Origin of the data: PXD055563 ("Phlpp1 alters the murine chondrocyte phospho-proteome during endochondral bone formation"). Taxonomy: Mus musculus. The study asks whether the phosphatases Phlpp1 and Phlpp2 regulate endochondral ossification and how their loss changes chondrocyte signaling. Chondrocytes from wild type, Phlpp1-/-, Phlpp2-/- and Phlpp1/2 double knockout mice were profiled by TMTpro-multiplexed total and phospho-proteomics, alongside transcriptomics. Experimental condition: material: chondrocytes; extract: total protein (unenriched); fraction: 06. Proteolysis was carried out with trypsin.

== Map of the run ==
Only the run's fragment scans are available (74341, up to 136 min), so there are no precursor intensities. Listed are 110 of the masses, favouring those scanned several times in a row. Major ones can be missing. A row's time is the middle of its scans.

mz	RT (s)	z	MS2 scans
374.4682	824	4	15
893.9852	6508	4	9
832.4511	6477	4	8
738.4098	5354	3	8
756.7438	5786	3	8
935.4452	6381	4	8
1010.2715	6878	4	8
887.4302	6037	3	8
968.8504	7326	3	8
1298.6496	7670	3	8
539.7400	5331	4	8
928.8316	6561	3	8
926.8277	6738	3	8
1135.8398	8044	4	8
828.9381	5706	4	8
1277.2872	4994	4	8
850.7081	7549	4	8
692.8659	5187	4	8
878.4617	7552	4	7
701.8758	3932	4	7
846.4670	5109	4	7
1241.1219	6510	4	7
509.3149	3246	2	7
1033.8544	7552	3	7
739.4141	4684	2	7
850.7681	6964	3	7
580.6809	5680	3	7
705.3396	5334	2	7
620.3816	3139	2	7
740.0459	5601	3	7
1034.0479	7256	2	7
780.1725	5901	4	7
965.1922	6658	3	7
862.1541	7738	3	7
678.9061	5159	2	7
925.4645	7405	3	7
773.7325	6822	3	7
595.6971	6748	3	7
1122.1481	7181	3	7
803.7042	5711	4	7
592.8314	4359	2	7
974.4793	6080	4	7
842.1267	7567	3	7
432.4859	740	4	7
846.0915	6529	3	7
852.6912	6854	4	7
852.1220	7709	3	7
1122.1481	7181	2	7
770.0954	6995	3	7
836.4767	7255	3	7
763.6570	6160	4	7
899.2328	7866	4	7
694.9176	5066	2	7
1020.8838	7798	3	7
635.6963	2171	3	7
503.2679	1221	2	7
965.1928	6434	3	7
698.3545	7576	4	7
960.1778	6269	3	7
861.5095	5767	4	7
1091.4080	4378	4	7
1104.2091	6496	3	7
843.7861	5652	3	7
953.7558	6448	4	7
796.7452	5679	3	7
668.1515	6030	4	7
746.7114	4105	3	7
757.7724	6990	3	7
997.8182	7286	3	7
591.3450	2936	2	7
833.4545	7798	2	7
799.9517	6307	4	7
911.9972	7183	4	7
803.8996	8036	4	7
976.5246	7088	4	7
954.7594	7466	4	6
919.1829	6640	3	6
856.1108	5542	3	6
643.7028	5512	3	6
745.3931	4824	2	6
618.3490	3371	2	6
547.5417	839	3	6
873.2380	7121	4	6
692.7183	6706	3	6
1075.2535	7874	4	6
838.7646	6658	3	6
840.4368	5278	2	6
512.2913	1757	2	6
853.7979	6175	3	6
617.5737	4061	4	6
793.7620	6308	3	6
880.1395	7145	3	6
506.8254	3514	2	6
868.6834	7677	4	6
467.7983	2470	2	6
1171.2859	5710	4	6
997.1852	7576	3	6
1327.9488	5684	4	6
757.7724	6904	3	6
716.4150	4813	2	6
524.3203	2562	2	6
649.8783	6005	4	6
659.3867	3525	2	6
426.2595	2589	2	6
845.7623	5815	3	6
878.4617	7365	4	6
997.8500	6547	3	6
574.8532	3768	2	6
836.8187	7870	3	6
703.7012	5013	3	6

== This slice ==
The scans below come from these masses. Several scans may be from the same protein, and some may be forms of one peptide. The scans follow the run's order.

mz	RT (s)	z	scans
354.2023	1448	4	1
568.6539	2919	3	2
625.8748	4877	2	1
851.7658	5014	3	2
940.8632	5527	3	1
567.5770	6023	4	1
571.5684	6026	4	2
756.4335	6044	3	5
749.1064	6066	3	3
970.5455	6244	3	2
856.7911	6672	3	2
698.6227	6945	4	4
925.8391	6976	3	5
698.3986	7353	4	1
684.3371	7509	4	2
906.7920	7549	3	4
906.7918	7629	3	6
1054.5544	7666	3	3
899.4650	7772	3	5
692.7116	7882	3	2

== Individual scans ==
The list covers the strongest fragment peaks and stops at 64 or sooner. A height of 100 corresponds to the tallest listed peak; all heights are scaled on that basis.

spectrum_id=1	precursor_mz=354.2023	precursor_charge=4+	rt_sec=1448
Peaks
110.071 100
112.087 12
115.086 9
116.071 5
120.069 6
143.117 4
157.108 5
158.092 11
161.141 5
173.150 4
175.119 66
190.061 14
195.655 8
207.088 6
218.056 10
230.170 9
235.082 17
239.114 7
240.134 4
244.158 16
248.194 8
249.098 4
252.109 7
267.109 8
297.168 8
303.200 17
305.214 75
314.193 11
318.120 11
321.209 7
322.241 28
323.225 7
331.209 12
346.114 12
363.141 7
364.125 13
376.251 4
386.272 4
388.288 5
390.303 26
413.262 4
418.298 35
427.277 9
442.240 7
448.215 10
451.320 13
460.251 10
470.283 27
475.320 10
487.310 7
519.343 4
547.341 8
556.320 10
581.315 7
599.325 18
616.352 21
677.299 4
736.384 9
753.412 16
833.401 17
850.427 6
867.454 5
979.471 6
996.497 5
First choice: [+304.2071]-IENHEGVRR - almost certain
Source protein: Pyruvate kinase PKM (Pkm, P52480)
Peak annotations: 110.071 = imm H, 112.087 = imm R-NH3, 157.108 = y1-H2O, 158.092 = y1-NH3, 175.119 = y1, 239.114 = internal-HE-CO, 244.158 = y4++, 249.098 = internal-HE-H2O, 252.109 = internal-NH, 267.109 = internal-HE, 305.214 = intact tag, 314.193 = y2-NH3, 390.303 = a1, 413.262 = y3-NH3, 418.298 = b1, 442.240 = internal-EGVR, 470.283 = y4-NH3, 487.310 = y4, 519.343 = a2, 547.341 = b2, 599.325 = y5-NH3, 616.352 = y5, 736.384 = y6-NH3, 753.412 = y6, 850.427 = y7-NH3, 867.454 = y7, 979.471 = y8-NH3, 996.497 = y8

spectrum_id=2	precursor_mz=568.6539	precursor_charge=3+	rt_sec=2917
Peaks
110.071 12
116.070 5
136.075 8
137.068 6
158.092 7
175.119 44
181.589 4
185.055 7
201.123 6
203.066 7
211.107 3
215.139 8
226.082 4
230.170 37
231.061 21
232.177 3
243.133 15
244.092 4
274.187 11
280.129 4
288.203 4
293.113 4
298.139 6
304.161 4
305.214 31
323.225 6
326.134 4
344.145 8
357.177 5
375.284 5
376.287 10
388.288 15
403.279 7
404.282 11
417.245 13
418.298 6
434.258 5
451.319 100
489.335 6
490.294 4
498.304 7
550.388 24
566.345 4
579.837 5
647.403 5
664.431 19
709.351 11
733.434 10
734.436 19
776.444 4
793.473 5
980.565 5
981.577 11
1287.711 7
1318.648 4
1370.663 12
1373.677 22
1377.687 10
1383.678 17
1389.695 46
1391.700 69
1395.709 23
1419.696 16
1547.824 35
First choice: [+304.2071]-EK[+304.2071]EYEIER - highly likely
Source protein: Desmoplakin (Dsp, E9Q557)
Peak annotations: 136.075 = imm Y, 158.092 = y1-NH3, 175.119 = y1, 304.161 = y2, 305.214 = intact tag, 417.245 = y3, 434.258 = b1, 498.304 = b3++, 579.837 = b4++, 709.351 = y5, 1287.711 = b5

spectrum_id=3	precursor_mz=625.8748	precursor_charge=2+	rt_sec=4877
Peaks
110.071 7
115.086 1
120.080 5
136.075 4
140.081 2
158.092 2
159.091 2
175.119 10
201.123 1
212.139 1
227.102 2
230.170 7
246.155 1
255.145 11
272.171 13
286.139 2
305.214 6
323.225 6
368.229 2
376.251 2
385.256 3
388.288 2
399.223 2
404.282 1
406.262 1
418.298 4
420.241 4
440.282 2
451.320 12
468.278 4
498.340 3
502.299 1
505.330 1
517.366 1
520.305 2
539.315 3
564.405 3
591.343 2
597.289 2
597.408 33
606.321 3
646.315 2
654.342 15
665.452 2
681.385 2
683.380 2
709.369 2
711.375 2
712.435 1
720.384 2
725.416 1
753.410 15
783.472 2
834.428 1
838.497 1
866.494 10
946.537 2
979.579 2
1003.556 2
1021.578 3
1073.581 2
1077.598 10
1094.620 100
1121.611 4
First choice: [+304.2071]-YADVIIPR - almost certain
Source protein: Uridine-cytidine kinase 1 (Uck1, P52623) (or a close relative)
Peak annotations: 136.075 = imm Y, 158.092 = y1-NH3, 175.119 = y1, 255.145 = y2-NH3, 272.171 = y2, 286.139 = internal-ADV, 305.214 = intact tag, 368.229 = y3-NH3, 385.256 = y3, 399.223 = internal-ADVI, 440.282 = a1, 468.278 = b1, 498.340 = y4, 539.315 = b2, 597.408 = y5, 654.342 = b3, 712.435 = y6, 725.416 = a4, 753.410 = b4, 783.472 = y7, 838.497 = a5, 866.494 = b5, 979.579 = b6

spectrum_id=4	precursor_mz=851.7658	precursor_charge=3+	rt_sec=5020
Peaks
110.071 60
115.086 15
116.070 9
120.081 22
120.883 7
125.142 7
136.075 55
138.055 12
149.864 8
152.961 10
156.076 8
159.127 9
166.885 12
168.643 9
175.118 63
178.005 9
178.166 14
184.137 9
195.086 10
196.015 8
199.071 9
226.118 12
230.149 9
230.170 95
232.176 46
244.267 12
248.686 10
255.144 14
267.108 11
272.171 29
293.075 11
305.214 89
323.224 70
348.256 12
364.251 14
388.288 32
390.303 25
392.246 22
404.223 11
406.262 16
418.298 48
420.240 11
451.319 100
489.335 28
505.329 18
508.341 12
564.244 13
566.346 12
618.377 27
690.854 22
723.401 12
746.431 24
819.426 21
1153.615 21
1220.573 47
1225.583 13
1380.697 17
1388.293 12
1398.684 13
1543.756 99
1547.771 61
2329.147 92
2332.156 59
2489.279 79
First choice: [+304.2071]-LAEQAERYDEM[+15.9949]VESMK[+304.2071] - more likely than not; else [+304.2071]-LAEQAERYDEMVESM[+15.9949]K[+304.2071] - less likely
Too few site-determining ions to place the modification firmly.
Source protein: 14-3-3 protein epsilon (Ywhae, P62259)
Peak annotations for the leading candidate: 136.075 = imm Y, 305.214 = intact tag, 390.303 = a1, 418.298 = b1, 451.319 = y1, 489.335 = b2, 618.377 = b3, 690.854 = b9++, 746.431 = b4, 1380.697 = b9

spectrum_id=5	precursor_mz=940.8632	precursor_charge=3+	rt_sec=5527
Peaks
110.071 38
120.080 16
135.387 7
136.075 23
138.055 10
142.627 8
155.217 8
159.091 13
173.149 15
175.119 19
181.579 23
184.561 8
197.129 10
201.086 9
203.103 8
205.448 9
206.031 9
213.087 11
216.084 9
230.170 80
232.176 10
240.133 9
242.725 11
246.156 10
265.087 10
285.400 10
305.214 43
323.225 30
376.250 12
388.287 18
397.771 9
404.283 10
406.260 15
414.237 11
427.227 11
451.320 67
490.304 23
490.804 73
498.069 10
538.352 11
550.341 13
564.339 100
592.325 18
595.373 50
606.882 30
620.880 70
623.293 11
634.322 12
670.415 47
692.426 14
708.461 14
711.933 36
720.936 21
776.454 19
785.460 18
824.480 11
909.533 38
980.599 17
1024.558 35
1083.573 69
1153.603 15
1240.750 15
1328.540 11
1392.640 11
First choice: [+304.2071]-K[+304.2071]GADFLVTEVENGGSLGSK[+304.2071] - highly likely
Source protein: Pyruvate kinase PKM (Pkm, P52480)
Peak annotations: 120.080 = imm F, 305.214 = intact tag, 397.771 = b2++, 451.320 = y1, 490.804 = b4++, 538.352 = y2, 564.339 = b5++, 595.373 = y3, 620.880 = b6++, 670.415 = b7++, 708.461 = y4, 711.933 = b8-H2O++, 720.936 = b8++, 776.454 = b9-H2O++, 785.460 = b9++, 909.533 = y7, 980.599 = b4, 1240.750 = b6

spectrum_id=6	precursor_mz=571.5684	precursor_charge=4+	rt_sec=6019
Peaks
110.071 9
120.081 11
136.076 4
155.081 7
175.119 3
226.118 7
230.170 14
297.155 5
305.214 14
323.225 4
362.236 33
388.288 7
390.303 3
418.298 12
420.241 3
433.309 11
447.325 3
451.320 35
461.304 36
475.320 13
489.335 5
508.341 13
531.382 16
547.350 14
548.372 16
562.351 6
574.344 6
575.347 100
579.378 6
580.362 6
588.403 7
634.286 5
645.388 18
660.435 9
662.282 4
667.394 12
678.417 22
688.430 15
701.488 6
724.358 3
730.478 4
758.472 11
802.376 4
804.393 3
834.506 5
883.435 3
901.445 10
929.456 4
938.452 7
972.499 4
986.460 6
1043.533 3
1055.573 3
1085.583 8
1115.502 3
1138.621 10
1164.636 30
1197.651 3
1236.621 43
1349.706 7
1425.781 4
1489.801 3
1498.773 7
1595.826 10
First choice: [+304.2071]-GVNLPGAAVDLPAVSEK[+304.2071] and a calcium ion in place of two protons (+37.947 Da), position not fixed by the fragments - highly likely
Source protein: Pyruvate kinase PKM (Pkm, P52480)
Peak annotations: 155.081 = internal-PG, 226.118 = internal-PGA, 297.155 = internal-PGAA, 305.214 = intact tag, 362.236 = b1, 433.309 = a2, 451.320 = y1, 461.304 = b2, 547.350 = a3, 562.351 = y2-H2O, 575.347 = b3, 580.362 = y2, 660.435 = a4, 667.394 = y3, 688.430 = b4, 1236.621 = b10, 1349.706 = b11, 1498.773 = y12, 1595.826 = y13

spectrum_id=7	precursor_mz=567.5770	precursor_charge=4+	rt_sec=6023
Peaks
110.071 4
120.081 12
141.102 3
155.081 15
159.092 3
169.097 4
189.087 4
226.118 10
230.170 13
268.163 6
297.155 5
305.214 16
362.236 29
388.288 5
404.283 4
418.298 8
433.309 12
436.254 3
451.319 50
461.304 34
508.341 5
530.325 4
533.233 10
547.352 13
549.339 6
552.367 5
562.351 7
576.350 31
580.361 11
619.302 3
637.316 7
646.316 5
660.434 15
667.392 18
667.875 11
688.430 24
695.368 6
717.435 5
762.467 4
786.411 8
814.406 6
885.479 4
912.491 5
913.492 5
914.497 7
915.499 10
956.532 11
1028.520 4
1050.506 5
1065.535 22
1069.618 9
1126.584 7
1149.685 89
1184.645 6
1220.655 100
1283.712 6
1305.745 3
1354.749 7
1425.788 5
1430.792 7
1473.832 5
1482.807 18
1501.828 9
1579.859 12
Compared with scan 6, this peptide measures about 15.97 Da lighter. The peaks in common include that scan's b1, b2, b4, y1, y2 and y3. Moved by the same mass: scan 6's b10 to 1220.655, y12 to 1482.807, y13 to 1579.859.
First choice: [+304.2071]-GVNLPGAAVDLPAVSEK[+304.2071] + a sodium ion in place of a proton (+21.982 Da) (site open) - highly likely
Source protein: Pyruvate kinase PKM (Pkm, P52480)
Peak annotations: 141.102 = internal-PA-CO, 155.081 = internal-PG, 169.097 = internal-PA, 226.118 = internal-PGA, 268.163 = internal-LPG, 297.155 = internal-PGAA, 305.214 = intact tag, 362.236 = b1, 433.309 = a2, 451.319 = y1, 461.304 = b2, 533.233 = internal-PGAAVD[+21.9819], 547.352 = a3, 562.351 = y2-H2O, 580.361 = y2, 660.434 = a4, 667.392 = y3, 688.430 = b4, 1184.645 = y8, 1220.655 = b10, 1283.712 = y9, 1354.749 = y10, 1425.788 = y11, 1430.792 = b12, 1473.832 = a13, 1482.807 = y12, 1501.828 = b13, 1579.859 = y13

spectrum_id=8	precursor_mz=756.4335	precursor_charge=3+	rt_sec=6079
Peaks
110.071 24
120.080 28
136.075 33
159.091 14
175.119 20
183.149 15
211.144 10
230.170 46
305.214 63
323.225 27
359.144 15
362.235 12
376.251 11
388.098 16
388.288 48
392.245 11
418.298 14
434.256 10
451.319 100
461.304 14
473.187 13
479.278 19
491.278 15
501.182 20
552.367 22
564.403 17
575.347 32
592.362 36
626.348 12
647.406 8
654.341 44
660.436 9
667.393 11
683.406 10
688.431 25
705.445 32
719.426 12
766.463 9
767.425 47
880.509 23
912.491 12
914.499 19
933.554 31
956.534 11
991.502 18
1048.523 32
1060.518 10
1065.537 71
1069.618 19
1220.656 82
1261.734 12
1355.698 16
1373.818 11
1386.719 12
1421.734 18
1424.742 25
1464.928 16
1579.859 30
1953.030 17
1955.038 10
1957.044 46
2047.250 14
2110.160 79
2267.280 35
Same neutral mass as scan 7, at another charge. The peaks in common include that scan's b1, b2, b4, b10, y1, y3 and y13.
First choice: [+304.2071]-GVNLPGAAVDLPAVSEK[+304.2071] with a sodium ion in place of a proton (+21.982 Da); the site is not settled - highly likely
Source protein: Pyruvate kinase PKM (Pkm, P52480)
Peak annotations: 305.214 = intact tag, 362.235 = b1, 451.319 = y1, 461.304 = b2, 575.347 = b3, 660.436 = a4, 667.393 = y3, 688.431 = b4, 766.463 = y4, 1220.656 = b10, 1579.859 = y13, 2267.280 = parent

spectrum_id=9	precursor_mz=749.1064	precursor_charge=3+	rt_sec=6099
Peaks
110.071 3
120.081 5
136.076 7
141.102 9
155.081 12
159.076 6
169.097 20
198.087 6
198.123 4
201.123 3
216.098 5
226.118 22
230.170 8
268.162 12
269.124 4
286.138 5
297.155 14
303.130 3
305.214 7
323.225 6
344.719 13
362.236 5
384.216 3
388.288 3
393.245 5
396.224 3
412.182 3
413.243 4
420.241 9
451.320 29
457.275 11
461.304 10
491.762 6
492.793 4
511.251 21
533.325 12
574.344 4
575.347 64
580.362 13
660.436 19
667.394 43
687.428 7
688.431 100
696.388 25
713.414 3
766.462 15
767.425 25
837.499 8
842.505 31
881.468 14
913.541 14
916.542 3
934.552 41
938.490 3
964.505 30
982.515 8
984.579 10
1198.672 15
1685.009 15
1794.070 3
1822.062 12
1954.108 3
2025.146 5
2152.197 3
Compared with scan 8, the neutral mass is about 21.98 Da lighter. Shared peaks include scan 8's b1, b2, b3, b4, y1, y3 and y4. Shifted by that mass: scan 8's b10 to 1198.672.
First choice: [+304.2071]-GVNLPGAAVDLPAVSEK[+304.2071] - almost certain
Source protein: Pyruvate kinase PKM (Pkm, P52480)
Peak annotations: 141.102 = internal-PA-CO, 155.081 = internal-PG, 169.097 = internal-PA, 226.118 = internal-PGA, 286.138 = internal-AVD, 297.155 = internal-PGAA, 305.214 = intact tag, 362.236 = b1, 396.224 = internal-PGAAV, 451.320 = y1, 461.304 = b2, 511.251 = internal-PGAAVD, 575.347 = b3, 580.362 = y2, 660.436 = a4, 667.394 = y3, 688.431 = b4, 766.462 = y4, 837.499 = y5, 842.505 = b6, 913.541 = b7, 916.542 = y6-H2O, 934.552 = y6, 984.579 = b8, 1198.672 = b10

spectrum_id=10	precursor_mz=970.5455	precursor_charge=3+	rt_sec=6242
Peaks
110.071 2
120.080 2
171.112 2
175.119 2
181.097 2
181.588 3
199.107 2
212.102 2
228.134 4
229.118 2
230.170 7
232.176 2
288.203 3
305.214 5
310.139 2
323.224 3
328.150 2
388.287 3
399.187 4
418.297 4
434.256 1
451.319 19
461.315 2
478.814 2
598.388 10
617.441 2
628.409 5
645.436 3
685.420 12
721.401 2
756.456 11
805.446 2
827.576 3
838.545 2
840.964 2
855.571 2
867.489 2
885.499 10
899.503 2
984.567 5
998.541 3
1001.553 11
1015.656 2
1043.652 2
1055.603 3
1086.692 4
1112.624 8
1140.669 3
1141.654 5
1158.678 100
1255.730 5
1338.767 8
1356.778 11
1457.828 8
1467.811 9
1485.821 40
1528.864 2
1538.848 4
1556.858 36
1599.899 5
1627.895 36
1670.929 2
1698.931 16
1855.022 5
First choice: [+304.2071]-RLAPITSDPTEAAAVGAVEASFK[+304.2071] - almost certain
Source protein: Pyruvate kinase PKM (Pkm, P52480)
Peak annotations: 120.080 = imm F, 171.112 = internal-AV, 181.097 = internal-PT-H2O, 199.107 = internal-PT, 228.134 = internal-AVG, 229.118 = internal-VE, 305.214 = intact tag, 310.139 = internal-PTE-H2O, 323.224 = b3++, 328.150 = internal-PTE, 399.187 = internal-PTEA, 451.319 = y1, 461.315 = b1, 478.814 = b6++, 598.388 = y2, 617.441 = a3, 628.409 = b3-NH3, 645.436 = b3, 685.420 = y3, 756.456 = y4, 805.446 = b13-H2O++, 827.576 = a5, 838.545 = b5-NH3, 840.964 = b14-H2O++, 855.571 = b5, 867.489 = y5-H2O, 885.499 = y5, 899.503 = b15++, 984.567 = y6, 1015.656 = a7, 1043.652 = b7, 1055.603 = y7, 1112.624 = y8, 1140.669 = b8-H2O, 1141.654 = b8-NH3, 1158.678 = b8, 1255.730 = b9, 1338.767 = b10-H2O, 1356.778 = b10, 1457.828 = a11, 1467.811 = b11-H2O, 1485.821 = b11, 1528.864 = a12, 1538.848 = b12-H2O, 1556.858 = b12, 1599.899 = a13, 1627.895 = b13, 1670.929 = a14, 1698.931 = b14, 1855.022 = b16

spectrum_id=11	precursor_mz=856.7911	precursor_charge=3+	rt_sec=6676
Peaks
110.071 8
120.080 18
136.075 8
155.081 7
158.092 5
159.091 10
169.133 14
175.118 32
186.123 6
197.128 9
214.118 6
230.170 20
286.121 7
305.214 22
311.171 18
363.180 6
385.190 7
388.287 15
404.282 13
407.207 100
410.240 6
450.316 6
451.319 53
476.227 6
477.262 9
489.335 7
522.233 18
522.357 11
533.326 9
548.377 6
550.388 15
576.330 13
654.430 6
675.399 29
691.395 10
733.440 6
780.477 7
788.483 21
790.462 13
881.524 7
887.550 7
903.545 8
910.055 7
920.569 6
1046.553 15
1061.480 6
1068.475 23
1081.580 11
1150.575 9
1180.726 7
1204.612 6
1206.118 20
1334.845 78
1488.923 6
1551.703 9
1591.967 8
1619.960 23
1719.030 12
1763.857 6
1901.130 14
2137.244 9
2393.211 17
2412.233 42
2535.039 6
First choice: [+304.2071]-GDVVIVLTGWRPGSGFTN[+0.9840]TMR - highly likely
Source protein: Pyruvate kinase PKM (Pkm, P52480)
Peak annotations: 120.080 = imm F, 158.092 = y1-NH3, 159.091 = imm W, 175.118 = y1, 305.214 = intact tag, 407.207 = y3, 477.262 = b2, 522.233 = y4, 576.330 = b3, 675.399 = b4, 788.483 = b5, 790.462 = b12-H2O++, 887.550 = b6, 1046.553 = y19++, 1068.475 = y10, 1081.580 = b18++, 1551.703 = y14-NH3, 1763.857 = y16-NH3

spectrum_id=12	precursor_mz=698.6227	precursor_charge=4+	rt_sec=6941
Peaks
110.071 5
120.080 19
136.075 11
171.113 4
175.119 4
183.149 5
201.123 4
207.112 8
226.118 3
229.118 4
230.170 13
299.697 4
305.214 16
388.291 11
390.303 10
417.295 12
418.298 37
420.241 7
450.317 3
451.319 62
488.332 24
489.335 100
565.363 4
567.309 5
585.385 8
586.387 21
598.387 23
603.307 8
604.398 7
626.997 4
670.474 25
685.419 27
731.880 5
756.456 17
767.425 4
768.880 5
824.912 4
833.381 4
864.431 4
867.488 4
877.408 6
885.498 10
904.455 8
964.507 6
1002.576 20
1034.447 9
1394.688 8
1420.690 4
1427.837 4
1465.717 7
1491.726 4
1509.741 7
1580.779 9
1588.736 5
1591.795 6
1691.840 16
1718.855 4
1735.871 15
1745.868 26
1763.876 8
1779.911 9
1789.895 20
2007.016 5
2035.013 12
Relative to scan 10, this peptide measures about 118.15 Da lighter. Recurring here: scan 10's y1, y2, y3, y4 and y5. Shifted by that mass: that scan's b13 to 1509.741 (b12 here), b14 to 1580.779 (b13 here).
First choice: [+304.2071]-LAPITSDPTEAAAVGAVEASFK[+304.2071] and a calcium ion in place of two protons (+37.947 Da), position not fixed by the fragments - highly likely
Source protein: Pyruvate kinase PKM (Pkm, P52480)
Peak annotations: 120.080 = imm F, 171.113 = internal-AV, 201.123 = internal-VE-CO, 229.118 = internal-VE, 299.697 = y2++, 305.214 = intact tag, 390.303 = a1, 418.298 = b1, 451.319 = y1, 489.335 = b2, 586.387 = b3, 598.387 = y2, 685.419 = y3, 756.456 = y4, 867.488 = y5-H2O, 885.498 = y5, 1002.576 = b7, 1420.690 = b11-H2O, 1491.726 = b12-H2O, 1509.741 = b12, 1580.779 = b13, 1591.795 = y13, 1718.855 = b15-H2O, 1789.895 = y15

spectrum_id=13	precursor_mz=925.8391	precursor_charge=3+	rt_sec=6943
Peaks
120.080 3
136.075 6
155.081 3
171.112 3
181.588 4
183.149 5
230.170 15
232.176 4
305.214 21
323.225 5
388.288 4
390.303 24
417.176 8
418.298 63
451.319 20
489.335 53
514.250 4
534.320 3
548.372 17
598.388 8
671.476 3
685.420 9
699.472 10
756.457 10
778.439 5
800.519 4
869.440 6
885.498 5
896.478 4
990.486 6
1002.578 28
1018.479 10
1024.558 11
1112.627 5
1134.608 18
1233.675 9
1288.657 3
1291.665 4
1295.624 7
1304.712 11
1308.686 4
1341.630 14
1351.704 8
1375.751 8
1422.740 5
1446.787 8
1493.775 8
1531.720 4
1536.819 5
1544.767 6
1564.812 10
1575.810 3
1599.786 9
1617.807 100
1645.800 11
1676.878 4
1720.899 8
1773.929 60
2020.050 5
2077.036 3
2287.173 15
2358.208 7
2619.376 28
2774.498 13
Against scan 12, this peptide measures about 15.97 Da lighter. Shared peaks include scan 12's b1, b2, b7, y1, y2, y3, y4 and y5. Shifted by that mass: that scan's b12 to 1493.775, b13 to 1564.812, y15 to 1773.929.
First choice: [+304.2071]-LAPITSDPTEAAAVGAVEASFK[+304.2071] + a sodium ion in place of a proton (+21.982 Da) (site open) - highly likely
Source protein: Pyruvate kinase PKM (Pkm, P52480)
Peak annotations: 120.080 = imm F, 171.112 = internal-AV, 305.214 = intact tag, 390.303 = a1, 418.298 = b1, 451.319 = y1, 489.335 = b2, 514.250 = internal-PITSD, 598.388 = y2, 671.476 = a4, 685.420 = y3, 699.472 = b4, 756.457 = y4, 800.519 = b5, 885.498 = y5, 1002.578 = b7, 1112.627 = y8, 1351.704 = b10, 1422.740 = b11, 1493.775 = b12, 1536.819 = a13, 1564.812 = b13, 1676.878 = y14, 1720.899 = b15, 1773.929 = y15, 2020.050 = b18, 2077.036 = y18, 2287.173 = y20, 2358.208 = y21

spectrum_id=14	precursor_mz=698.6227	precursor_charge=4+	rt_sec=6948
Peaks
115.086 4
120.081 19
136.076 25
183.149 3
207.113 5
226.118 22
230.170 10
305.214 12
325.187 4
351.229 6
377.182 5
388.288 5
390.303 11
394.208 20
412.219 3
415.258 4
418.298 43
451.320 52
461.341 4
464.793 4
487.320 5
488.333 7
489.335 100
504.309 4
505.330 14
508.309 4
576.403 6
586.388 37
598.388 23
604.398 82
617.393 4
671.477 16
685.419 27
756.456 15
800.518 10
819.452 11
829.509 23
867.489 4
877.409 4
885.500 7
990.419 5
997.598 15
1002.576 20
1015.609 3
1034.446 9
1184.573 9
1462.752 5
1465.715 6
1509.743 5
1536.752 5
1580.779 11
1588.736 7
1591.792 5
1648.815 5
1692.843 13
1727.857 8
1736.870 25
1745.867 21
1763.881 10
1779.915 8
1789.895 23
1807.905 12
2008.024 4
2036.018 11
Same precursor as scan 12 and at about the same time. Shared peaks include that scan's b13, y1, y2, y3, y4, y5, y13 and y15.
First choice: [+304.2071]-LAPITSDPTEAAAVGAVEASFK[+304.2071] with a calcium ion in place of two protons (+37.947 Da); the site is not settled - highly likely
Source protein: Pyruvate kinase PKM (Pkm, P52480)
Peak annotations: 120.081 = imm F, 305.214 = intact tag, 390.303 = a1, 418.298 = b1, 451.320 = y1, 461.341 = a2, 489.335 = b2, 586.388 = b3, 598.388 = y2, 685.419 = y3, 756.456 = y4, 800.518 = b5, 867.489 = y5-H2O, 885.500 = y5, 1002.576 = b7, 1509.743 = b12, 1580.779 = b13, 1591.792 = y13, 1692.843 = y14, 1736.870 = b15, 1779.915 = a16, 1789.895 = y15, 1807.905 = b16, 2008.024 = a18, 2036.018 = b18

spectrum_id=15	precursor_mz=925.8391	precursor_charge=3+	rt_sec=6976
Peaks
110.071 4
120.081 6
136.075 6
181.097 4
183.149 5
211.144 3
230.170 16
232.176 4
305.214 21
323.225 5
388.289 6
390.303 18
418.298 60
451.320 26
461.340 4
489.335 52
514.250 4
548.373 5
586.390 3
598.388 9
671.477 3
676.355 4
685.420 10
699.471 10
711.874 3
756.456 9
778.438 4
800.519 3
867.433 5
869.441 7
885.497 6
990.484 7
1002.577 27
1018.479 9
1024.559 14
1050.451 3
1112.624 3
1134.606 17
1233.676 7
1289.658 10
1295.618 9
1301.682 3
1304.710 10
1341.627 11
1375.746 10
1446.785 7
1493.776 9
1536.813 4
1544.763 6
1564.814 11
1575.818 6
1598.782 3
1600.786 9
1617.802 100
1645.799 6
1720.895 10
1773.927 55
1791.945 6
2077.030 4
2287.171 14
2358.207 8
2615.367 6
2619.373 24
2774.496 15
First choice: none found

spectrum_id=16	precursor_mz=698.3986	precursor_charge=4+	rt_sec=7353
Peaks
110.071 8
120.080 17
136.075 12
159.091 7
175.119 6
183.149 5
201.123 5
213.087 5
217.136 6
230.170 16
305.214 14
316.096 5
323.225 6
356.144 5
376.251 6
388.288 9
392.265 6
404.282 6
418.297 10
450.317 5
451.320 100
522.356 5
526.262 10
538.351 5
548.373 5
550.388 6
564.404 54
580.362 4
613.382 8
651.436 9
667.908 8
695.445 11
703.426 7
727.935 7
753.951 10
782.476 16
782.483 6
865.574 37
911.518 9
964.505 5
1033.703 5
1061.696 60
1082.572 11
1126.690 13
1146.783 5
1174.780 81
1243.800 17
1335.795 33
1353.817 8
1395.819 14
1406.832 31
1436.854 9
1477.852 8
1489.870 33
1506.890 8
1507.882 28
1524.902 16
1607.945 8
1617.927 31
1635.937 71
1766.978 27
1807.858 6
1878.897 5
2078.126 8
First choice: [+304.2071]-AGK[+304.2071]PVIC[+57.0215]ATQ[+0.9840]MLESMIK[+304.2071] - almost certain
Source protein: Pyruvate kinase PKM (Pkm, P52480)
Peak annotations: 305.214 = intact tag, 376.251 = b1, 451.320 = y1, 564.404 = y2, 667.908 = b7++, 695.445 = y3, 703.426 = b8++, 753.951 = b9++, 782.476 = y4, 865.574 = b3, 911.518 = y5, 1033.703 = a5, 1061.696 = b5, 1146.783 = a6, 1174.780 = b6, 1489.870 = b9-NH3, 1506.890 = b9, 1607.945 = a10, 1617.927 = b10-H2O, 1635.937 = b10, 1766.978 = b11, 2078.126 = b14-H2O

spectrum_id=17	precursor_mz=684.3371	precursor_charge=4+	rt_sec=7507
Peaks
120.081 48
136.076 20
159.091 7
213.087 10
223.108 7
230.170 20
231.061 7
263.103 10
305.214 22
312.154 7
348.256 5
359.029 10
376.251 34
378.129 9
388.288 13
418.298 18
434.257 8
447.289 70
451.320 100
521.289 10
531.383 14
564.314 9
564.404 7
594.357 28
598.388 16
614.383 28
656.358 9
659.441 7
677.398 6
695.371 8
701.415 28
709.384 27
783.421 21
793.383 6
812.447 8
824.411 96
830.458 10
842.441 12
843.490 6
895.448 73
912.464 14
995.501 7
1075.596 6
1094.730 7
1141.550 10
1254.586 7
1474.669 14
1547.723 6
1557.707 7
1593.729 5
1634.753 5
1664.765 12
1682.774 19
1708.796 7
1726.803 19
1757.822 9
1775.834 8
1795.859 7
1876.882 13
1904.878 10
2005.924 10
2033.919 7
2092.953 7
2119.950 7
First choice: [+304.2071]-AAFDDAIAELDTLSEESYK[+304.2071] + a calcium ion in place of two protons (+37.947 Da) (site open) - highly likely
Source protein: 14-3-3 protein epsilon (Ywhae, P62259)
Peak annotations: 120.081 = imm F, 136.076 = imm Y, 231.061 = internal-DD, 263.103 = internal-FD, 305.214 = intact tag, 348.256 = a1, 376.251 = b1, 378.129 = internal-FDD, 447.289 = b2, 451.320 = y1, 594.357 = b3, 614.383 = y2, 701.415 = y3, 709.384 = b4, 812.447 = y4-H2O, 824.411 = b5, 830.458 = y4, 895.448 = b6, 1474.669 = b11, 1557.707 = b12-H2O, 1708.796 = y12-H2O, 1726.803 = y12, 1757.822 = b14-H2O, 1775.834 = b14, 1876.882 = a15, 1904.878 = b15, 2005.924 = a16, 2033.919 = b16

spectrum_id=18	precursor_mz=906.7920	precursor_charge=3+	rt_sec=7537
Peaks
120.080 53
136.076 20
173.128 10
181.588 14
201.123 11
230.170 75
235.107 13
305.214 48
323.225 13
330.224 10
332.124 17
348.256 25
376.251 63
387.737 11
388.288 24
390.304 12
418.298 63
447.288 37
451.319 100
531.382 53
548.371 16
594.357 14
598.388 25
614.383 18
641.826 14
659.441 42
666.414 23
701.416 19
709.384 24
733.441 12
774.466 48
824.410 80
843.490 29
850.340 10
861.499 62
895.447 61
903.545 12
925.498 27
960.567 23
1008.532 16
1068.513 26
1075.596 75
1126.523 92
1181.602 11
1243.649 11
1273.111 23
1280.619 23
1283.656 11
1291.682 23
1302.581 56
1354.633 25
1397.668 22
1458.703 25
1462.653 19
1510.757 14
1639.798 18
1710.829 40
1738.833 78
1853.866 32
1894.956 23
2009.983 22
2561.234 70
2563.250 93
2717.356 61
Compared with scan 17, this peptide measures about 15.97 Da lighter. Recurring here: scan 17's b2, b3, b4, b5, b6, y1, y2 and y3. Shifted by that mass: scan 17's y12 to 1710.829.
First choice: [+304.2071]-AAFDDAIAELDTLSEESYK[+304.2071] plus a sodium ion in place of a proton (+21.982 Da), site not determined - highly likely
Source protein: 14-3-3 protein epsilon (Ywhae, P62259)
Peak annotations: 120.080 = imm F, 136.076 = imm Y, 305.214 = intact tag, 348.256 = a1, 376.251 = b1, 447.288 = b2, 451.319 = y1, 594.357 = b3, 614.383 = y2, 641.826 = y8++, 701.416 = y3, 709.384 = b4, 824.410 = b5, 895.447 = b6, 1008.532 = b7, 1068.513 = y6, 1181.602 = y7, 1397.668 = y9, 1510.757 = y10, 1639.798 = y11, 1710.829 = y12, 1894.956 = y14, 2009.983 = y15

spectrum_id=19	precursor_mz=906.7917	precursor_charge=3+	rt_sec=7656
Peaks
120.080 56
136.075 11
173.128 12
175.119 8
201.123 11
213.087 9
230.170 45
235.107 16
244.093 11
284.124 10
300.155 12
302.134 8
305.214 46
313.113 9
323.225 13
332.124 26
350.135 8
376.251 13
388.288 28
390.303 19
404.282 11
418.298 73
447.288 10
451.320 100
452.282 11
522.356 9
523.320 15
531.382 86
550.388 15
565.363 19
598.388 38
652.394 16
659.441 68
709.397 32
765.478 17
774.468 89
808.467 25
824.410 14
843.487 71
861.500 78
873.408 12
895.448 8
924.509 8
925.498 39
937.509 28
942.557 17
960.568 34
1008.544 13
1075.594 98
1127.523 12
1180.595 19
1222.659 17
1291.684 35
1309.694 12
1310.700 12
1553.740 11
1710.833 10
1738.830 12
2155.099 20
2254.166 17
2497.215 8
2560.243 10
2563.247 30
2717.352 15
First choice: [+304.2071]-AAFDDAIAELDTLSEESYK[+304.2071] + a sodium ion in place of a proton (+21.982 Da) (site open) - about even
Source protein: 14-3-3 protein epsilon (Ywhae, P62259), if the peptide is right
Peak annotations: 120.080 = imm F, 136.075 = imm Y, 305.214 = intact tag, 376.251 = b1, 447.288 = b2, 451.320 = y1, 824.410 = b5, 895.448 = b6, 1710.833 = y12

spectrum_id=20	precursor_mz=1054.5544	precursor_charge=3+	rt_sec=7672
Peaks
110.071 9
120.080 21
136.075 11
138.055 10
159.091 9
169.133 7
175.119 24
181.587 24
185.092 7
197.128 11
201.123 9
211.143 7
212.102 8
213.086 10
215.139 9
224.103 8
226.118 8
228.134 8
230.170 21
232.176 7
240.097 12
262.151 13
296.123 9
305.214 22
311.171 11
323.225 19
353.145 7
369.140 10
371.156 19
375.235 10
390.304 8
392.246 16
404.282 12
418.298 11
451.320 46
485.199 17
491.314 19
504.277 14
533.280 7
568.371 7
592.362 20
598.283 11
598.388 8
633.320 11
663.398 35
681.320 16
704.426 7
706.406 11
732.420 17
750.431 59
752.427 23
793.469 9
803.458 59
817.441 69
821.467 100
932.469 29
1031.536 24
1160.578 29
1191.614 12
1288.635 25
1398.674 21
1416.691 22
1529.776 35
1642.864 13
First choice: [+304.2071]-SVTASAPGSENLTLIQQEVDALEELSR - almost certain
Source protein: Golgi pH regulator (Gpr89, Q8BS95)
Peak annotations: 175.119 = y1, 197.128 = internal-LT-H2O, 201.123 = internal-VT, 215.139 = internal-LT, 226.118 = internal-APG, 228.134 = internal-NL, 262.151 = y2, 305.214 = intact tag, 371.156 = internal-PGSE, 375.235 = y3, 392.246 = b1, 485.199 = internal-PGSEN, 491.314 = b2, 504.277 = y4, 592.362 = b3, 598.283 = internal-PGSENL, 633.320 = y5, 663.398 = b4, 732.420 = b5-H2O, 750.431 = b5, 793.469 = a6, 803.458 = b6-H2O, 817.441 = y7, 821.467 = b6, 932.469 = y8, 1031.536 = y9, 1160.578 = y10, 1191.614 = b10, 1288.635 = y11, 1398.674 = y12-H2O, 1416.691 = y12, 1529.776 = y13, 1642.864 = y14

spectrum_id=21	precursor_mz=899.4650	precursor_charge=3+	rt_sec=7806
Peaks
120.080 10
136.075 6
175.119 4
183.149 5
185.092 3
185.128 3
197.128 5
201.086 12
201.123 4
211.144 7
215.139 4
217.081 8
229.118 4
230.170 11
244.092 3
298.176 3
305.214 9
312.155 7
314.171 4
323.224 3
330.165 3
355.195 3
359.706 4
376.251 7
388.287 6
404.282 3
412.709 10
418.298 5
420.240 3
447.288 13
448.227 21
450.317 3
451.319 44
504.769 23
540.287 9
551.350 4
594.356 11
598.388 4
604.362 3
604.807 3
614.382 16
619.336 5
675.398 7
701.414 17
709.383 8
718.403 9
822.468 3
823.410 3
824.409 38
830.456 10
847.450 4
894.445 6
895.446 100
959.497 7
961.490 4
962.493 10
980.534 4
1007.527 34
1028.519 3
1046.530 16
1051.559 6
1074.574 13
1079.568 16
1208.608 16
Relative to scan 18, this peptide measures about 21.98 Da lighter. Recurring here: scan 18's b2, b3, b4, b5, b6, y1, y2 and y3. Shifted by that mass: scan 18's y6 to 1046.530.
First choice: [+304.2071]-AAFDDAIAELDTLSEESYK[+304.2071] - almost certain
Source protein: 14-3-3 protein epsilon (Ywhae, P62259)
Peak annotations: 120.080 = imm F, 136.075 = imm Y, 185.128 = internal-AI, 197.128 = internal-TL-H2O, 201.086 = internal-AE, 201.123 = internal-LS, 215.139 = internal-TL, 217.081 = internal-DT, 229.118 = internal-LD, 305.214 = intact tag, 312.155 = internal-LDT-H2O, 314.171 = internal-IAE, 330.165 = internal-LDT, 376.251 = b1, 447.288 = b2, 451.319 = y1, 594.356 = b3, 614.382 = y2, 701.414 = y3, 709.383 = b4, 824.409 = b5, 830.456 = y4, 895.446 = b6, 959.497 = y5, 1028.519 = y6-H2O, 1046.530 = y6, 1079.568 = b8, 1208.608 = b9

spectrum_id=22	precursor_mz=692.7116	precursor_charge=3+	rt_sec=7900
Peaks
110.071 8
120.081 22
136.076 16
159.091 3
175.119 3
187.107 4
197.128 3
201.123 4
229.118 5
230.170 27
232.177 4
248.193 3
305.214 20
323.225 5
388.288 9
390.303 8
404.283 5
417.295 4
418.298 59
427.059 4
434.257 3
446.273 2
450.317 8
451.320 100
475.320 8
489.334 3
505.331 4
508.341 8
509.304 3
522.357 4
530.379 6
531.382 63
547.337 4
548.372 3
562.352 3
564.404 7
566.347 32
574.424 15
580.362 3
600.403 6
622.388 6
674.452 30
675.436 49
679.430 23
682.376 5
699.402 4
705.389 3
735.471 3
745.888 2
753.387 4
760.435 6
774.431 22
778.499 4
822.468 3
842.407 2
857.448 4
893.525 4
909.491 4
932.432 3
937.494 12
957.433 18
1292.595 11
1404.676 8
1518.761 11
First choice: [+304.2071]-LIC[+47.9847]C[+57.0215]DILDVLDK[+304.2071] - highly likely
Source protein: 14-3-3 protein epsilon (Ywhae, P62259)
Peak annotations: 201.123 = internal-DI-CO, 229.118 = internal-DI, 305.214 = intact tag, 390.303 = a1, 418.298 = b1, 427.059 = internal-C[+47.9847]C[+57.0215]D, 451.320 = y1, 531.382 = b2, 566.347 = y2, 679.430 = y3, 682.376 = b3, 778.499 = y4, 842.407 = b4, 893.525 = y5, 957.433 = b5

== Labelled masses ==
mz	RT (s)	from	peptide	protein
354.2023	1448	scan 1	[+304.2071]-IENHEGVRR	Pkm
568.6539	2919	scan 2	[+304.2071]-EK[+304.2071]EYEIER	Dsp
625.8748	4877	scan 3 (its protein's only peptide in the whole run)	[+304.2071]-YADVIIPR	Uck1 (or a close relative) (rests on one peptide)
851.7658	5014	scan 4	[+304.2071]-LAEQAERYDEM[+15.9949]VESMK[+304.2071] (site uncertain)	Ywhae
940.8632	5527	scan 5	[+304.2071]-K[+304.2071]GADFLVTEVENGGSLGSK[+304.2071]	Pkm
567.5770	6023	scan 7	[+304.2071]-GVNLPGAAVDLPAVSEK[+304.2071] + a sodium ion in place of a proton (+21.982 Da) (site open)	Pkm
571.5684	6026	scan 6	[+304.2071]-GVNLPGAAVDLPAVSEK[+304.2071] with a calcium ion in place of two protons (+37.947 Da) (unlocalised)	Pkm
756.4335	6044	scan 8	[+304.2071]-GVNLPGAAVDLPAVSEK[+304.2071], carrying a sodium ion in place of a proton (+21.982 Da) at an undetermined site	Pkm
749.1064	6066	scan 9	[+304.2071]-GVNLPGAAVDLPAVSEK[+304.2071]	Pkm
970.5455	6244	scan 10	[+304.2071]-RLAPITSDPTEAAAVGAVEASFK[+304.2071]	Pkm
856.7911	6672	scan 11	[+304.2071]-GDVVIVLTGWRPGSGFTN[+0.9840]TMR	Pkm
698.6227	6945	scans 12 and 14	[+304.2071]-LAPITSDPTEAAAVGAVEASFK[+304.2071] + a calcium ion in place of two protons (+37.947 Da) (site open)	Pkm
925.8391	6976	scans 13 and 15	[+304.2071]-LAPITSDPTEAAAVGAVEASFK[+304.2071] plus a sodium ion in place of a proton (+21.982 Da), site not determined	Pkm
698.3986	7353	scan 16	[+304.2071]-AGK[+304.2071]PVIC[+57.0215]ATQ[+0.9840]MLESMIK[+304.2071]	Pkm
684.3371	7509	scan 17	[+304.2071]-AAFDDAIAELDTLSEESYK[+304.2071] with a calcium ion in place of two protons (+37.947 Da) (unlocalised)	Ywhae
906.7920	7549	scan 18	[+304.2071]-AAFDDAIAELDTLSEESYK[+304.2071], carrying a sodium ion in place of a proton (+21.982 Da) at an undetermined site	Ywhae
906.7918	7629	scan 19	[+304.2071]-AAFDDAIAELDTLSEESYK[+304.2071] with a sodium ion in place of a proton (+21.982 Da); the site is not settled (only a guess)	Ywhae, if the peptide is right
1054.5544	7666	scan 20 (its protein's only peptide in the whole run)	[+304.2071]-SVTASAPGSENLTLIQQEVDALEELSR	Gpr89 (rests on one peptide)
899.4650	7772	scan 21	[+304.2071]-AAFDDAIAELDTLSEESYK[+304.2071]	Ywhae
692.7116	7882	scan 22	[+304.2071]-LIC[+47.9847]C[+57.0215]DILDVLDK[+304.2071]	Ywhae

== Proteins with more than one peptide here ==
- Scans 1, 5, 6, 7, 8, 9, 10, 11, 12, 13, 14 and 16: 7 peptides of Pyruvate kinase PKM (Pkm, P52480). These scans cover residues 188-206, 208-224, 271-279, 320-336, 400-422 and 506-526 of its 531 residues.
- Scans 4, 17, 18, 21 and 22: 3 peptides of 14-3-3 protein epsilon (Ywhae, P62259). These scans cover residues 13-28, 95-106 and 197-215 of its 255 residues. Scan 19 may belong here too.